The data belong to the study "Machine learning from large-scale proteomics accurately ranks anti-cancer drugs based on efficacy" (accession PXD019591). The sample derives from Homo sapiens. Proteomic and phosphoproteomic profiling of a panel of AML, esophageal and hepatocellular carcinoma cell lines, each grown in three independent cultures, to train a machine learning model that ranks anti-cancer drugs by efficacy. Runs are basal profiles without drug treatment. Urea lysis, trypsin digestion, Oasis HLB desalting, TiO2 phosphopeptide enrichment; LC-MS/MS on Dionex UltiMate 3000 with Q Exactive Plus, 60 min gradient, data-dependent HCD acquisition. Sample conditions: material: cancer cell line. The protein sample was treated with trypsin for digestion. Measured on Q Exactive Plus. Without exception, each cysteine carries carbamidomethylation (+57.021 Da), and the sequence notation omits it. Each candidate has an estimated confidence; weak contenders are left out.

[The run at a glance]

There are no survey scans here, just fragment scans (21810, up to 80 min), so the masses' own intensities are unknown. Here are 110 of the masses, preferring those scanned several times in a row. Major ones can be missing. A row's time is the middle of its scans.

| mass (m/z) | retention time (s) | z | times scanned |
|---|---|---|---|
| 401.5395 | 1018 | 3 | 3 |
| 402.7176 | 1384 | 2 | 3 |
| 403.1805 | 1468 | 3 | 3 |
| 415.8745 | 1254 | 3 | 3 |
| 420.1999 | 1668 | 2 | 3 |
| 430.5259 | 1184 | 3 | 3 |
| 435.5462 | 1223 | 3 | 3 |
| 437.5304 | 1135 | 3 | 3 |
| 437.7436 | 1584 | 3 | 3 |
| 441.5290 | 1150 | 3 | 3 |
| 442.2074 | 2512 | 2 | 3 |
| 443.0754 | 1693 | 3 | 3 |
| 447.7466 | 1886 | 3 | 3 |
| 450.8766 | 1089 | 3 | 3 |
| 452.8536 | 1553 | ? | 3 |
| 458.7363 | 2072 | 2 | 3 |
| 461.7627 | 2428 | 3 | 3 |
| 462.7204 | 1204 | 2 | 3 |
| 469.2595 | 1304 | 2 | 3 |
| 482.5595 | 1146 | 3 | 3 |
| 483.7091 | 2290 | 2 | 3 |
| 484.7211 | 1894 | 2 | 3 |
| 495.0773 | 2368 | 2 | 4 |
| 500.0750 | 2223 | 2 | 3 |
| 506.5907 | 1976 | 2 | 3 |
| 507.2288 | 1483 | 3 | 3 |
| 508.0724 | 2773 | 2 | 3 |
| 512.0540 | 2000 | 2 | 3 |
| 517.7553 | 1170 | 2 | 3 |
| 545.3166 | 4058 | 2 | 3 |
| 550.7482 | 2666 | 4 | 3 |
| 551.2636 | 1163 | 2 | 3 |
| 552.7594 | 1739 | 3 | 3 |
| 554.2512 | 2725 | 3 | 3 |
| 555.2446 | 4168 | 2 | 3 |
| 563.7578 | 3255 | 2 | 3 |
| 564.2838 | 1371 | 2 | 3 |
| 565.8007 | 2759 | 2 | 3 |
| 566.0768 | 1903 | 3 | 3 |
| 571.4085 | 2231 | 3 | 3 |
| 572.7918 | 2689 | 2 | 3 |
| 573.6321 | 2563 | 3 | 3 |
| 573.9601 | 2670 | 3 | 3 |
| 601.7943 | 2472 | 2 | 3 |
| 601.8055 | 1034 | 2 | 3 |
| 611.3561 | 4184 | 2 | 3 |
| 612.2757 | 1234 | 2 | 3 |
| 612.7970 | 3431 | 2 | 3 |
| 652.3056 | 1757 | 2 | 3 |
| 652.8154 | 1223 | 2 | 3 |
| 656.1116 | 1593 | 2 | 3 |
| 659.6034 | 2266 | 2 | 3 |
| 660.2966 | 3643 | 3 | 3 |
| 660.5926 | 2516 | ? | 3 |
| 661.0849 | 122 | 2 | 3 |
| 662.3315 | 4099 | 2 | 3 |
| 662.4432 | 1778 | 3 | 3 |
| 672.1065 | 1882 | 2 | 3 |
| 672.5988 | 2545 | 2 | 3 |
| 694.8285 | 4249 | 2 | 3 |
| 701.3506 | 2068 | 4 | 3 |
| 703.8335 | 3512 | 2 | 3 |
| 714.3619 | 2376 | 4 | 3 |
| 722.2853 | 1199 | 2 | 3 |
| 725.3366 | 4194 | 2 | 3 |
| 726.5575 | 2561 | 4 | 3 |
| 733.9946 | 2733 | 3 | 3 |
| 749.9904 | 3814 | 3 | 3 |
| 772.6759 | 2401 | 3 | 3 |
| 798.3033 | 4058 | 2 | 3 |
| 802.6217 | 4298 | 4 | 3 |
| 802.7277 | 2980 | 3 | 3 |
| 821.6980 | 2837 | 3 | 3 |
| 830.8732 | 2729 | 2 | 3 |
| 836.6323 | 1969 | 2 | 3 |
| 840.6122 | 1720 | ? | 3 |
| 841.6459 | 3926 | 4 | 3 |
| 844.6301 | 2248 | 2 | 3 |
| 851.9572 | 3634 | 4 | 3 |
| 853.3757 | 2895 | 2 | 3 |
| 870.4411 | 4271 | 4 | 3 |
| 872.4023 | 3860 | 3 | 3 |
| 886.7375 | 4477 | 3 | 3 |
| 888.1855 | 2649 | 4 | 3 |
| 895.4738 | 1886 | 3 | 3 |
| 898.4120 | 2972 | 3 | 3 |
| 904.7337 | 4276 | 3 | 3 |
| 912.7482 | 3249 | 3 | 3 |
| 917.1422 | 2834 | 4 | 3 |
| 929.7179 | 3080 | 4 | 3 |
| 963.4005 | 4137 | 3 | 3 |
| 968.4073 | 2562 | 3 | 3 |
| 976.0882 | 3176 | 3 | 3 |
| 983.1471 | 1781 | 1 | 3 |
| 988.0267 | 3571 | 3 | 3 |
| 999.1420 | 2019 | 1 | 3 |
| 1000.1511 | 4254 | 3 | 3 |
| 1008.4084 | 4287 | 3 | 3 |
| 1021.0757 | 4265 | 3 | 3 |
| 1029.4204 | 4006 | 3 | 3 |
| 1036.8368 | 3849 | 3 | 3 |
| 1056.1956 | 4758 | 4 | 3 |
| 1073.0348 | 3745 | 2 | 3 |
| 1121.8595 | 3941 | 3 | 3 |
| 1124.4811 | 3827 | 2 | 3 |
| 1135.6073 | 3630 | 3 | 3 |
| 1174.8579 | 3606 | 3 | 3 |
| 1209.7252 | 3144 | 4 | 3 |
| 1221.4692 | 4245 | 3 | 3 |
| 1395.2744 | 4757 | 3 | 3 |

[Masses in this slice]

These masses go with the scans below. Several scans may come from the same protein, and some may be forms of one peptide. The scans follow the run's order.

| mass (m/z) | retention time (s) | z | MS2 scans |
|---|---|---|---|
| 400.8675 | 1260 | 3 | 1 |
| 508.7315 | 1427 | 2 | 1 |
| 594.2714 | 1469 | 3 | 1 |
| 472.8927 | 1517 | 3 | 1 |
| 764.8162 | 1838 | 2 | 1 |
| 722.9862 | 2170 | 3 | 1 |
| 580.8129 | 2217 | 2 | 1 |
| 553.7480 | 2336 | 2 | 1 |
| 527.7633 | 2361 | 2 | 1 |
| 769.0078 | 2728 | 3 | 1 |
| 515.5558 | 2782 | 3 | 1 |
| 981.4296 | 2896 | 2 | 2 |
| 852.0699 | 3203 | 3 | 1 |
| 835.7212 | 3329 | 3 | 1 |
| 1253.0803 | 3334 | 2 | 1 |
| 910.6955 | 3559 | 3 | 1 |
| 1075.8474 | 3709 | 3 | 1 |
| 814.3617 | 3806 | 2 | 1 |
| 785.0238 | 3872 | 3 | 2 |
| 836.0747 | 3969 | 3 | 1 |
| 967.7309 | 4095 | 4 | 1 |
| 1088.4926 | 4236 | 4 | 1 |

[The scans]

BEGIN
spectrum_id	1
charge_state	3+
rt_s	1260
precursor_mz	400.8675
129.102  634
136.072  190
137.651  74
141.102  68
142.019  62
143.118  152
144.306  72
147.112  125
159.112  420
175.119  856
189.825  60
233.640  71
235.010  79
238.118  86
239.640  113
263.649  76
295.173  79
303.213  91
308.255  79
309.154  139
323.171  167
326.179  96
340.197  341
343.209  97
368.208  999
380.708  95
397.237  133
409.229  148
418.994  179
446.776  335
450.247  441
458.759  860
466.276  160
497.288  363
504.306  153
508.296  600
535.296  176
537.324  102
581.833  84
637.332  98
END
Best candidate: SVRPGAS[+79.9663]YKR, 0.99
What each peak is: a2 159.11, y1 175.12, y3++ 233.64, y2 303.21, b3-NH3 326.18, b3 343.21, parent-H3PO4+++ 368.21, y7-H3PO4++ 380.71, y8-H3PO4++ 458.76, y3 466.28, b5 497.29, y9-H3PO4++ 508.30, y4-H3PO4 535.30, b7-H3PO4 637.33

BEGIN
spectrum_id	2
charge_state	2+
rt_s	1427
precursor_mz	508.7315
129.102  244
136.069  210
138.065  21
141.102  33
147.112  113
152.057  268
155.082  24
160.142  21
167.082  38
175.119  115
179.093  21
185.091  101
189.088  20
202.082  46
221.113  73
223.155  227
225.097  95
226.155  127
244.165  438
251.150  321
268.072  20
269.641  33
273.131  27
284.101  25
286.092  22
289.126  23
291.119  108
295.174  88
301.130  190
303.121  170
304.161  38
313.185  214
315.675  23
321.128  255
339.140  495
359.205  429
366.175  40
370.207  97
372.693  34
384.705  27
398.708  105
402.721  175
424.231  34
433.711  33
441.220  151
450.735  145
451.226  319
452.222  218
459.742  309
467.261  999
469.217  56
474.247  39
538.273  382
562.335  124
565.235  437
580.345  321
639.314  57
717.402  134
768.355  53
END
Best candidate: NSHLPGS[+79.9663]PK, 0.99
What each peak is: y1-H2O 129.10, y1 147.11, int(PG) 155.08, b2 202.08, int(HL-CO) 223.16, int(SH) 225.10, y2-H2O 226.16, y2 244.17, int(HL) 251.15, y3-H3PO4 313.19, b3-H2O 321.13, b3 339.14, y7-H3PO4++ 359.21, y4-H3PO4 370.21, y8-H3PO4++ 402.72, a4 424.23, b4 452.22, parent-H3PO4++ 459.74, y5-H3PO4 467.26, y5 565.24, y6-H3PO4 580.35, y7-H3PO4 717.40

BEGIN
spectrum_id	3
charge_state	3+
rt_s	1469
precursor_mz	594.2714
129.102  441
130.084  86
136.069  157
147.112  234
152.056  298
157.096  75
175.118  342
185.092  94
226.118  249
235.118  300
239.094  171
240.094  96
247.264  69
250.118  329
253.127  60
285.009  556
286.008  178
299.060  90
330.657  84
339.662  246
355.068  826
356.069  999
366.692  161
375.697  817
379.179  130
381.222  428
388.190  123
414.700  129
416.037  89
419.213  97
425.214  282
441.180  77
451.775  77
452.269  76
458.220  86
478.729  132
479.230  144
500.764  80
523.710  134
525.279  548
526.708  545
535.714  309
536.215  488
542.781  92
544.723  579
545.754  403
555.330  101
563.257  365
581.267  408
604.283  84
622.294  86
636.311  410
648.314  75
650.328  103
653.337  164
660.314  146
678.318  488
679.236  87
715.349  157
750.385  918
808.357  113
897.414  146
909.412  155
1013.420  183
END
Best candidate: SSLHSS[+79.9663]PPASPQGSPHK, 0.70; or SSLHS[+79.9663]SPPASPQGSPHK, 0.20
What each peak is under the best match: y1-H2O 129.10, y1-NH3 130.08, y1 147.11, y4-NH3++ 226.12, b7-H3PO4++ 339.66, y7-H2O++ 366.69, y7++ 375.70, y3 381.22, b8-H3PO4++ 388.19, y8++ 419.21, b4 425.21, y5 525.28, y11-H2O++ 542.78, b6-H3PO4 581.27, int(PQGSPH) 604.28, y6-NH3 636.31, y6 653.34, b7-H3PO4 678.32, b6 679.24, y7 750.39, b10-H2O 1013.42

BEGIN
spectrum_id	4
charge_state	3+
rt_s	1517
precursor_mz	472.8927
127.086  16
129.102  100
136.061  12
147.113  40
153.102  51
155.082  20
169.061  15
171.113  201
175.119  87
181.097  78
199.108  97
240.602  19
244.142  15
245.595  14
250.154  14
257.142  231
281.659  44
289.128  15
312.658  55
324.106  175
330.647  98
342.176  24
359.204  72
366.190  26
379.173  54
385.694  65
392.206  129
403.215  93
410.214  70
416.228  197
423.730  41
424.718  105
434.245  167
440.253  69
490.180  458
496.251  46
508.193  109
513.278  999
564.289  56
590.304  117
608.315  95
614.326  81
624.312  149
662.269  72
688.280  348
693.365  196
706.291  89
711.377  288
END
Best candidate: RS[+79.9663]PSPTPTPGPSR, 0.75; or RSPS[+79.9663]PTPTPGPSR, 0.25
What each peak is under the best match: int(PG-CO) 127.09, int(PG) 155.08, int(PT-CO) 171.11, y1 175.12, int(PT-H2O) 181.10, int(PT) 199.11, y2-H2O 244.14, b4-H2O++ 245.60, y5++ 257.14, b2 324.11, y3-NH3 342.18, y3 359.20, b4-H3PO4 410.21, y4 416.23, b4-H2O 490.18, y5-NH3 496.25, b4 508.19, y5 513.28, b6-H3PO4 608.32, y6 614.33, b6-H2O 688.28, y7-H2O 693.37, b6 706.29, y7 711.38

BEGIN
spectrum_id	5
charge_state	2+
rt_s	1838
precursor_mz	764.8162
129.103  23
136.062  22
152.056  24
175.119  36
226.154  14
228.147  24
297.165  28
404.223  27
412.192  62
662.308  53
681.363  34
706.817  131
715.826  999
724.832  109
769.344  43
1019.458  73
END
Best candidate: RAS[+79.9663]DLEDEESAAR, 0.99
What each peak is: y1 175.12, b2 228.15, b3-H3PO4 297.17, y4 404.22, b4-H3PO4 412.19, y6 662.31, parent-H3PO4++ 715.83, b7-H3PO4 769.34, y9 1019.46

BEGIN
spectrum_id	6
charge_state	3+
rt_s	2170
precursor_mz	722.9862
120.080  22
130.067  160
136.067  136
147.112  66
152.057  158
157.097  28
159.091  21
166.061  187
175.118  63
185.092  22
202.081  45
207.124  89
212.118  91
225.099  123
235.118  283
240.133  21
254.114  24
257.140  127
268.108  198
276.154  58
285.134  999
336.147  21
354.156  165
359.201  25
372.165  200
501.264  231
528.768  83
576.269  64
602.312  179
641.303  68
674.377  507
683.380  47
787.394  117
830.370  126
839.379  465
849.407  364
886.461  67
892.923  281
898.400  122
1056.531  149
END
Best candidate: FHSPSTTWS[+79.9663]PNKDTPQEK, 0.75; or FHSPSTT[+79.9663]WSPNKDTPQEK, 0.05; or none of these, 0.20
What each peak is under the best match: immonium F 120.08, y2-NH3++ 130.07, y1 147.11, int(SP-CO) 157.10, immonium W 159.09, int(SP) 185.09, int(HS) 225.10, a2 257.14, y2 276.15, b2 285.13, b3-H2O 354.16, b3 372.17, y4 501.26, y9++ 528.77, y5 602.31, y15-H3PO4++ 849.41, y16-H3PO4++ 892.92, y15++ 898.40, y9 1056.53

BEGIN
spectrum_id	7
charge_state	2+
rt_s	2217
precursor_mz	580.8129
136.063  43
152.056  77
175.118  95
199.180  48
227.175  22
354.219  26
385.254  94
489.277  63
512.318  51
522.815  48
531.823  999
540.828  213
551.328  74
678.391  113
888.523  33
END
Best candidate: LLERPS[+79.9663]PIR, 0.99
What each peak is: y1 175.12, a2 199.18, b2 227.18, y6-H3PO4++ 354.22, y3 385.25, b4 512.32, parent-H3PO4++ 531.82, y5-H3PO4 551.33, b6-H3PO4 678.39, b8-H3PO4 888.52

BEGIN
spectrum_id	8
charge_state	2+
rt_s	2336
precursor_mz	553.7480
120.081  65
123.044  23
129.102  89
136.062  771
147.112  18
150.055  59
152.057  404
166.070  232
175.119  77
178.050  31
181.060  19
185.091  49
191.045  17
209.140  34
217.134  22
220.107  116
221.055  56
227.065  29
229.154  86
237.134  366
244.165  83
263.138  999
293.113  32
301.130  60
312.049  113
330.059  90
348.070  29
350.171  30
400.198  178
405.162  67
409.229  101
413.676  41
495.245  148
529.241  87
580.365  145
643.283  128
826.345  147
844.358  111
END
Best candidate: VHYENNSPF, 0.99
What each peak is: immonium F 120.08, int(SP) 185.09, a2 209.14, b2 237.13, y2 263.14, int(YE) 293.11, int(HY) 301.13, y3 350.17, b3 400.20, b7-H2O++ 413.68, b4 529.24, b5 643.28, b7-H2O 826.35, b7 844.36

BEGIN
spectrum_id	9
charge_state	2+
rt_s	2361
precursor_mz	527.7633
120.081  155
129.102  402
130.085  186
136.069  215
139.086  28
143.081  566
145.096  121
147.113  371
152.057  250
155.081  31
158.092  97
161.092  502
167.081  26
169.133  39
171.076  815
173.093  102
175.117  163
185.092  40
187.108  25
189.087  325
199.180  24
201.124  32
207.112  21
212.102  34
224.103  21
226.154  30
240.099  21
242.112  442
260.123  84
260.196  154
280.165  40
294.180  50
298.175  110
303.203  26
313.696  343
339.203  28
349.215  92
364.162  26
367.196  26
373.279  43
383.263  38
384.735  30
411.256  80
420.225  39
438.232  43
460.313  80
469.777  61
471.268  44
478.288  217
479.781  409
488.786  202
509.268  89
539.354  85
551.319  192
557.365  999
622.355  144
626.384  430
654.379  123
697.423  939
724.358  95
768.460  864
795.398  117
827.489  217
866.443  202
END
Best candidate: STAAS[+79.9663]PSLIK, 0.99
What each peak is: y1-H2O 129.10, y1-NH3 130.09, int(AA) 143.08, int(TA-CO) 145.10, y1 147.11, int(TA-H2O) 155.08, a2 161.09, int(PS-H2O) 167.08, b2-H2O 171.08, int(TA) 173.09, int(PS) 185.09, b2 189.09, int(SL) 201.12, b3-H2O 242.11, b3 260.12, y2 260.20, int(PSL-H2O) 280.17, int(PSL) 298.18, y6-H3PO4++ 313.70, y7-H3PO4++ 349.22, y3 373.28, y8-H3PO4++ 384.74, int(PSLI) 411.26, y4 460.31, y5-H2O 539.35, y5 557.37, y6-H3PO4 626.38, y7-H3PO4 697.42, y6 724.36, y8-H3PO4 768.46, y7 795.40, y8 866.44

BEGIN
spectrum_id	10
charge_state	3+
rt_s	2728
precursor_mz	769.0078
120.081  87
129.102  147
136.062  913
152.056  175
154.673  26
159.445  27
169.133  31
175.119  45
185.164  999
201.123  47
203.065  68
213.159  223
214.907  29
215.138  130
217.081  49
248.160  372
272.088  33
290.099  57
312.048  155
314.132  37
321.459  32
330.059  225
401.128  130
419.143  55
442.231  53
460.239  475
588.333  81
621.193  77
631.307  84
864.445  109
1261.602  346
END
Best candidate: VISDSESDIGGS[+79.9663]DVEFKPDTK, 0.85; or none of these, 0.15
What each peak is: immonium F 120.08, y1-H2O 129.10, a2 185.16, int(IS) 201.12, int(SD) 203.07, b2 213.16, int(SE) 217.08, y2 248.16, int(SDS-H2O) 272.09, int(SDS) 290.10, int(PDT) 314.13, int(SDSE) 419.14, y4-H2O 442.23, y4 460.24, y5 588.33, y12-H3PO4++ 631.31, y7 864.45, y12-H3PO4 1261.60

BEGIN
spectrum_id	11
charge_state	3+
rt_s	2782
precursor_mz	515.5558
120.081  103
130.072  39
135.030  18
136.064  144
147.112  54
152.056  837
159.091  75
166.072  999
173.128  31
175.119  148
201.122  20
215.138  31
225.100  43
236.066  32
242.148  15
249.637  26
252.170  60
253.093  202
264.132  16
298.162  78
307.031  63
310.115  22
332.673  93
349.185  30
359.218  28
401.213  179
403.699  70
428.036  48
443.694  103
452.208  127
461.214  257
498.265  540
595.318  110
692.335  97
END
Best candidate: DHGSWSLS[+79.9663]PPPER, 0.90; or DHGSWS[+79.9663]LSPPPER, 0.05
What each peak is under the best match: immonium W 159.09, y1 175.12, a2 225.10, y4++ 249.64, b2 253.09, y5++ 298.16, b3 310.12, y6-H3PO4++ 332.67, y3 401.21, y4 498.27, y5 595.32

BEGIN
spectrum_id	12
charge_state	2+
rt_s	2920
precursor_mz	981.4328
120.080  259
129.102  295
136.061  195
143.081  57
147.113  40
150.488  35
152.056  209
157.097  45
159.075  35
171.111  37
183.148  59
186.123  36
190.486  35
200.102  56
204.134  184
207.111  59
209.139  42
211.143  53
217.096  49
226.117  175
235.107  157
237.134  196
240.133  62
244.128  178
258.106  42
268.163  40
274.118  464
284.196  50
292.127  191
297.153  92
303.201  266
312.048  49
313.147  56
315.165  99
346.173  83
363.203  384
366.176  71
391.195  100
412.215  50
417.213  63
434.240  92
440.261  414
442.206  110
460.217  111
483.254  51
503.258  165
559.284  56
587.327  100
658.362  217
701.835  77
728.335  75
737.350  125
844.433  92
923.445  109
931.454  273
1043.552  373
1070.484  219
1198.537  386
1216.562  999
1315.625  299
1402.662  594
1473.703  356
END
Best candidate: FSGVASVESS[+79.9663]SGEAFHVGK, 0.50; or FSGVASVES[+79.9663]SSGEAFHVGK, 0.45
What each peak is under the best match: immonium F 120.08, y1-H2O 129.10, y1 147.11, int(GV) 157.10, int(AS) 159.08, int(VA) 171.11, y2-H2O 186.12, y2 204.13, a2 207.11, int(HV-CO) 209.14, b2-H2O 217.10, int(SGV-H2O) 226.12, b2 235.11, int(HV) 237.13, int(SGV) 244.13, int(GEA) 258.11, b3-H2O 274.12, b3 292.13, y3 303.20, int(SGVA) 315.17, a4 363.20, b4 391.20, y4 440.26, y5 587.33, y6 658.36, y14-H3PO4++ 701.84, y15-H3PO4++ 737.35, y8 844.43, y9 931.45, y12-H3PO4 1216.56, y13-H3PO4 1315.63, y14-H3PO4 1402.66, y15-H3PO4 1473.70

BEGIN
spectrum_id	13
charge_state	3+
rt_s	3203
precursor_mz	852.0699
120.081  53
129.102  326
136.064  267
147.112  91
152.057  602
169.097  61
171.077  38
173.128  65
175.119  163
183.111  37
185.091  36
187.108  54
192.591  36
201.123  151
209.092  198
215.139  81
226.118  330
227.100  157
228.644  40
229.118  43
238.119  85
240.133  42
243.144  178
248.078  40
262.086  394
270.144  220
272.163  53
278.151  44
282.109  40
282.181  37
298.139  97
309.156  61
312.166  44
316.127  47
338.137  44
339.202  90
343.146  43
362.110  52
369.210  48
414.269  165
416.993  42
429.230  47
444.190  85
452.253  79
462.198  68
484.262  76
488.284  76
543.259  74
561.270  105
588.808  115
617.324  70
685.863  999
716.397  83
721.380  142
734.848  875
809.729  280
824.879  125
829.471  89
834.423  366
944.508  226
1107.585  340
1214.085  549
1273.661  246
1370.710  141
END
Best candidate: TCVTVVEPEAPPS[+79.9663]PDVLQAATHR, 0.99
What each peak is: int(AP) 169.10, int(VT-CO) 173.13, y1 175.12, int(VT-H2O) 183.11, int(VT) 201.12, int(EP-H2O) 209.09, int(EP) 227.10, int(VE) 229.12, b2 262.09, y5++ 278.15, int(PEA) 298.14, b3-H2O 343.15, int(PPS[+79.9663]) 362.11, int(TVVE) 429.23, b4-H2O 444.19, b4 462.20, y4 484.26, b5-H2O 543.26, b5 561.27, y11-H3PO4++ 588.81, y13-H3PO4++ 685.86, y14-H3PO4++ 721.38, y13++ 734.85, y16-H3PO4++ 834.42, y10 1107.59, y12-H3PO4 1273.66, y13-H3PO4 1370.71

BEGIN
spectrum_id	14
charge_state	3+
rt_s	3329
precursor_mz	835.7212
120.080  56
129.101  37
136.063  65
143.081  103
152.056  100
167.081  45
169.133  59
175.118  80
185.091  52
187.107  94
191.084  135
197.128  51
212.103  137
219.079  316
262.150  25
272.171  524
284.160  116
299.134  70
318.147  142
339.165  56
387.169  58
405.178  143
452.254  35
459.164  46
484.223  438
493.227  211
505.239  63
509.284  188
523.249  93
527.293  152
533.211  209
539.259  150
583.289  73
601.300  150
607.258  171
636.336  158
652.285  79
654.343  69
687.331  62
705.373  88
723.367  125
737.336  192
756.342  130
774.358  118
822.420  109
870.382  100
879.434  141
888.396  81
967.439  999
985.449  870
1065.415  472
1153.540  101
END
Best candidate: SMVSPVPSPTGTISVPNSCPAS[+79.9663]PR, 0.85; or SMVSPVPSPTGTISVPNS[+79.9663]CPASPR, 0.05
What each peak is under the best match: int(SP-H2O) 167.08, int(PV-CO) 169.13, y1 175.12, int(SP) 185.09, int(VS) 187.11, a2 191.08, int(PV) 197.13, int(PN) 212.10, b2 219.08, y2 272.17, int(VSP) 284.16, int(PNS) 299.13, b3 318.15, b4-H2O 387.17, b4 405.18, int(PNSC) 459.16, b5-H2O 484.22, y5-H3PO4 509.28, y9++ 533.21, b6-H2O 583.29, b6 601.30, y5 607.26, y7-H3PO4 756.34, y8-H3PO4 870.38, y9-H3PO4 967.44, y9 1065.42, y11-H3PO4 1153.54

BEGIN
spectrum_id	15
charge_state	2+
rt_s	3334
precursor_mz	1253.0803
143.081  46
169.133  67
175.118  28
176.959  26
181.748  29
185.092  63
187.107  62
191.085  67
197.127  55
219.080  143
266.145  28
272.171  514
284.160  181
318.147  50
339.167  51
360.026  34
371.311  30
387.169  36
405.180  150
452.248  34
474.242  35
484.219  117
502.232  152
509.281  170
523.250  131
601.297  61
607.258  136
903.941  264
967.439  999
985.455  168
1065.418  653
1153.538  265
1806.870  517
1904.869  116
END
Same neutral mass as scan 14, at another charge and at about the same time. Recurring here: that scan's b2, b3, b4, b6, y1, y2, y5 and y9.
Best candidate: SMVSPVPSPTGTISVPNSCPAS[+79.9663]PR, 0.90
What each peak is: int(PV-CO) 169.13, y1 175.12, int(SP) 185.09, int(VS) 187.11, a2 191.09, int(PV) 197.13, b2 219.08, y2 272.17, int(VSP) 284.16, b3 318.15, b4-H2O 387.17, b4 405.18, b5-H2O 484.22, b5 502.23, y5-H3PO4 509.28, b6 601.30, y5 607.26, y18-H3PO4++ 903.94, y9-H3PO4 967.44, y9 1065.42, y11-H3PO4 1153.54, y18-H3PO4 1806.87, y18 1904.87

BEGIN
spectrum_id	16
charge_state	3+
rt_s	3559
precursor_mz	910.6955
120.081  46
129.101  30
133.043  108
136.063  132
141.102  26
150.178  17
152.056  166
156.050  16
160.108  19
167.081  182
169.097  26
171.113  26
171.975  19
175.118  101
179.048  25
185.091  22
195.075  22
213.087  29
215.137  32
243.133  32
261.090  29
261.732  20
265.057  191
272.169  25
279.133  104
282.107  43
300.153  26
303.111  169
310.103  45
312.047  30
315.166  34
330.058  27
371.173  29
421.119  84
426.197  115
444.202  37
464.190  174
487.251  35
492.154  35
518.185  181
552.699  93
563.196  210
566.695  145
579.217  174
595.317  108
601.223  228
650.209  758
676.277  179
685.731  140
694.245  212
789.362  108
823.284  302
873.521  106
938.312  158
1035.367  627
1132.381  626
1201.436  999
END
Best candidate: AACMEILQGSGLEAPS[+79.9663]PDEDDCER, 0.99
What each peak is: immonium C(cam) 133.04, int(AP-CO) 141.10, int(AP) 169.10, int(GL) 171.11, y1 175.12, int(PD-CO) 185.09, int(PD) 213.09, int(EI-CO) 215.14, int(EI) 243.13, int(ME) 261.09, int(PS[+79.9663]) 265.06, int(GLE) 300.15, b3 303.11, int(GSGL) 315.17, int(CME) 421.12, y3 464.19, int(ACME) 492.15, y8++ 518.19, y9-H3PO4++ 552.70, b5 563.20, y4 579.22, y10-H3PO4++ 601.22, y10++ 650.21, b6 676.28, y11++ 685.73, y5 694.25, b7 789.36, y6 823.28, y7 938.31, y8 1035.37, y10-H3PO4 1201.44

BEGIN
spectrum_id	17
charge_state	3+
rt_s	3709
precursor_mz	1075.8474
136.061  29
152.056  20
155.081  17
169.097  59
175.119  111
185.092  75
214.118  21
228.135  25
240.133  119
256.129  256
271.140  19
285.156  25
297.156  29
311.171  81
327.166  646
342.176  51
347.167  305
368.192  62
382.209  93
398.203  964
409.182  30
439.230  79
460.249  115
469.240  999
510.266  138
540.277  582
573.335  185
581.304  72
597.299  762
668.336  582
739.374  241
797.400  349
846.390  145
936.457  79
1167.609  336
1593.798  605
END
Best candidate: [+42.0106]-AAAAAAAGAAGSAAPAAAAGAPGSGGAPSGS[+79.9663]QGVLIGDR, 0.80; or [+42.0106]-AAAAAAAGAAGSAAPAAAAGAPGSGGAPS[+79.9663]GSQGVLIGDR, 0.10
What each peak is under the best match: int(PG) 155.08, int(AP) 169.10, y1 175.12, b2 185.09, int(AAA) 214.12, a3 228.14, int(AAP) 240.13, b3 256.13, int(AAAG) 271.14, int(QGV) 285.16, int(AGAP) 297.16, int(AAPA) 311.17, b4 327.17, y3 347.17, int(PAAAA) 382.21, b5 398.20, int(PAAAAG) 439.23, y4 460.25, b6 469.24, b7 540.28, y5 573.34, b8 597.30, b9 668.34, b10 739.37, y18-H3PO4++ 797.40, y18++ 846.39, b13-H2O 936.46, y12-H3PO4 1167.61, y18-H3PO4 1593.80

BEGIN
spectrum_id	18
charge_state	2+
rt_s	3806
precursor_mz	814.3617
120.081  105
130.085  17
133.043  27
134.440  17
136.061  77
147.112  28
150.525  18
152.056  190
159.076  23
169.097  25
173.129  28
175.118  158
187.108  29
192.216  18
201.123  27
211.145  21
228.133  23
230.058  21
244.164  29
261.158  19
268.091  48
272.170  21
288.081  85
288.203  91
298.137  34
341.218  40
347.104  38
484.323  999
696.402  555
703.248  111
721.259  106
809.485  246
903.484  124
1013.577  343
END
Best candidate: TGS[+79.9663]CEGFLPDPVLR, 0.95
What each peak is: immonium F 120.08, immonium C(cam) 133.04, b2 159.08, y1 175.12, int(LP) 211.15, int(FL) 261.16, y2 288.20, int(CEG) 347.10, y4 484.32, y6 696.40, b7-H3PO4 721.26, y7 809.49, y9 1013.58

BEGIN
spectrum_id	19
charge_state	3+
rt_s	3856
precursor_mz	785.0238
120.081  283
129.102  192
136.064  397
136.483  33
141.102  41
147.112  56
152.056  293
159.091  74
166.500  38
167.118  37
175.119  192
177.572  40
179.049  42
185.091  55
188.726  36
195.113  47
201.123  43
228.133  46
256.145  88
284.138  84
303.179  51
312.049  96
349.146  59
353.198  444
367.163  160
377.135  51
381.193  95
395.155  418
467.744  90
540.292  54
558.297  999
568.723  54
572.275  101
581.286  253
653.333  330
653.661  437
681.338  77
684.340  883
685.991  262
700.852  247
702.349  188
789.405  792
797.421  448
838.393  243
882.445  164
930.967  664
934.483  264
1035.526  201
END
Best candidate: [-17.0265]-QDAPPWGSGVELTHLGS[+79.9663]PSAQR, 0.90
What each peak is: immonium W 159.09, int(PP-CO) 167.12, y1 175.12, int(PS) 185.09, int(PP) 195.11, int(PW-CO) 256.15, int(PW) 284.14, y2 303.18, a4 367.16, int(PPW) 381.19, b4 395.16, y9-H3PO4++ 467.74, y5-H2O 540.29, y5 558.30, y7-H3PO4 684.34, y19+++ 685.99, y16-H3PO4++ 789.41, y8-H3PO4 797.42, y16++ 838.39, y17-H3PO4++ 882.45, y18-H3PO4++ 930.97, y9-H3PO4 934.48, y10-H3PO4 1035.53

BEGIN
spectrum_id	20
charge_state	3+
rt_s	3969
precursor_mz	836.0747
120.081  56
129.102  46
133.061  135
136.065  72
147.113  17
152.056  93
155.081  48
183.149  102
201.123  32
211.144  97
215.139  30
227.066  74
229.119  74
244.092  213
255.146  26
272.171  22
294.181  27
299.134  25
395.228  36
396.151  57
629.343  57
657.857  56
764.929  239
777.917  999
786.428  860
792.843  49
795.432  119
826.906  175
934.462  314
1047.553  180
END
Best candidate: DQST[+79.9663]PIIEVEGPLLSDTHVTFK, 0.70; or DQS[+79.9663]TPIIEVEGPLLSDTHVTFK, 0.20
What each peak is under the best match: immonium F 120.08, y1-H2O 129.10, y1 147.11, b2-NH3 227.07, b2 244.09, y2 294.18, y3 395.23, y11++ 629.34, y12++ 657.86, y8 934.46, y9 1047.55

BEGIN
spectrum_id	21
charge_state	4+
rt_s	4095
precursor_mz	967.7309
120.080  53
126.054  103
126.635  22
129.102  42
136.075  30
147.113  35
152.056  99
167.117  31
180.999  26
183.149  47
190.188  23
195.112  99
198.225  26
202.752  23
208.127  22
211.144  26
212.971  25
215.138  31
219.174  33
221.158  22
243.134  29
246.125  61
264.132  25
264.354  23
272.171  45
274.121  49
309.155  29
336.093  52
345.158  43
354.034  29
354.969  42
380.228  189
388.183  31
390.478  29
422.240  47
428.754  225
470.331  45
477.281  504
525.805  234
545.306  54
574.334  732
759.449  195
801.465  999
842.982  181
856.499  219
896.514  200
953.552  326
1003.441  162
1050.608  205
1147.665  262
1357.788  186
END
Best candidate: QYLEAFATATASGVPNGEDS[+79.9663]PPQVPLPPPPPPPPRPV, 0.40; or QYLEAFATATAS[+79.9663]GVPNGEDSPPQVPLPPPPPPPPRPV, 0.10; or none of these, 0.50
What each peak is under the best match: immonium F 120.08, immonium Y 136.08, int(PP-CO) 167.12, int(PL-CO) 183.15, int(PP) 195.11, int(PL) 211.14, y2 215.14, int(LE) 243.13, a2 264.13, b2-H2O 274.12, y7++ 380.23, b3-NH3 388.18, int(PPQV) 422.24, y8++ 428.75, y9++ 477.28, y10++ 525.81, y11++ 574.33, y7 759.45, y8 856.50, y9 953.55, y10 1050.61, y11 1147.67, y13 1357.79

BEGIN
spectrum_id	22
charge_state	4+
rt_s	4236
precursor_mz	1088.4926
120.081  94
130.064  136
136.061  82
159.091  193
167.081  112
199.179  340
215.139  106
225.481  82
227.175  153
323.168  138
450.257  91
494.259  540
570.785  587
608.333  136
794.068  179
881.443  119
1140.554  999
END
Best candidate: LITEPPQATLWS[+79.9663]PSMVCGMTTPPTS[+79.9663]PGNVPPDLSHPYSK, 0.15; or LITEPPQATLWSPSMVCGMTT[+79.9663]PPTS[+79.9663]PGNVPPDLSHPYSK, 0.10; or LITEPPQATLWS[+79.9663]PSMVCGMTT[+79.9663]PPTSPGNVPPDLSHPYSK, 0.05; or none of these, 0.70
What each peak is under the best match: immonium W 159.09, a2 199.18, int(IT) 215.14, b2 227.18, y4 494.26, y10++ 570.79, y10 1140.55

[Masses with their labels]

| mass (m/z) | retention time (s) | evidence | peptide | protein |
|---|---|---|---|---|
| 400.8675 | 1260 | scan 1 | SVRPGAS[+79.9663]YKR | PPHLN1 |
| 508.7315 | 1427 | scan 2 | NSHLPGS[+79.9663]PK | PSD4 |
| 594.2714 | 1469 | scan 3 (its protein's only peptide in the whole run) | SSLHSS[+79.9663]PPASPQGSPHK (site uncertain) | RAPGEF6 (rests on one peptide) |
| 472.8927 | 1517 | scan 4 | RS[+79.9663]PSPTPTPGPSR (site uncertain) | CENPA |
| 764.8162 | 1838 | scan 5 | RAS[+79.9663]DLEDEESAAR | ZC3H18 |
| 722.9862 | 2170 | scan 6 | FHSPSTTWS[+79.9663]PNKDTPQEK (site uncertain) | SCAF11 |
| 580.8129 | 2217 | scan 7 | LLERPS[+79.9663]PIR | RBM15 |
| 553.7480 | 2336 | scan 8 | VHYENNSPF | RPN1 |
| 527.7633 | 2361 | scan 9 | STAAS[+79.9663]PSLIK | TMPO |
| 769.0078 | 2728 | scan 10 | VISDSESDIGGS[+79.9663]DVEFKPDTK | MSH6 |
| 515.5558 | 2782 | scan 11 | DHGSWSLS[+79.9663]PPPER (site uncertain) | STK11IP |
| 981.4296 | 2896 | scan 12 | FSGVASVESS[+79.9663]SGEAFHVGK (site uncertain) | AHSG of Bos taurus, a contaminant |
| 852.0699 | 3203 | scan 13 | TCVTVVEPEAPPS[+79.9663]PDVLQAATHR | PHRF1 |
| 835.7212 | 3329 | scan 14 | SMVSPVPSPTGTISVPNSCPAS[+79.9663]PR (site uncertain) | FOXK1 |
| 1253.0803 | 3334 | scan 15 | SMVSPVPSPTGTISVPNSCPAS[+79.9663]PR | FOXK1 |
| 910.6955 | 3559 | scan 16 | AACMEILQGSGLEAPS[+79.9663]PDEDDCER | ZBTB7B |
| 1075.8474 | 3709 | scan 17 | [+42.0106]-AAAAAAAGAAGSAAPAAAAGAPGSGGAPSGS[+79.9663]QGVLIGDR (site uncertain) | CCNL2 |
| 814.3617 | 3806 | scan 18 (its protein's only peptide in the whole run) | TGS[+79.9663]CEGFLPDPVLR | WDR90 (rests on one peptide) |
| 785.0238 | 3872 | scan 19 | [-17.0265]-QDAPPWGSGVELTHLGS[+79.9663]PSAQR | PSD4 |
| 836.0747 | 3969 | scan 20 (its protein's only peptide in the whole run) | DQST[+79.9663]PIIEVEGPLLSDTHVTFK (site uncertain) | NR2C2 (rests on one peptide) |
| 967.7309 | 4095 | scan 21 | QYLEAFATATASGVPNGEDS[+79.9663]PPQVPLPPPPPPPPRPV (only a guess) | ZBTB7B, if the peptide is right |
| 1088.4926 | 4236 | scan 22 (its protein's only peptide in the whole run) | LITEPPQATLWS[+79.9663]PSMVCGMTTPPTS[+79.9663]PGNVPPDLSHPYSK (only a guess) | TSC1, if the peptide is right (rests on one peptide) |

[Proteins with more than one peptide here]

- Scans 2 and 19: 2 peptides of PH and SEC7 domain-containing protein 4 (PSD4, Q8NDX1). These scans cover residues 102-123 and 137-145 of its 1056 residues.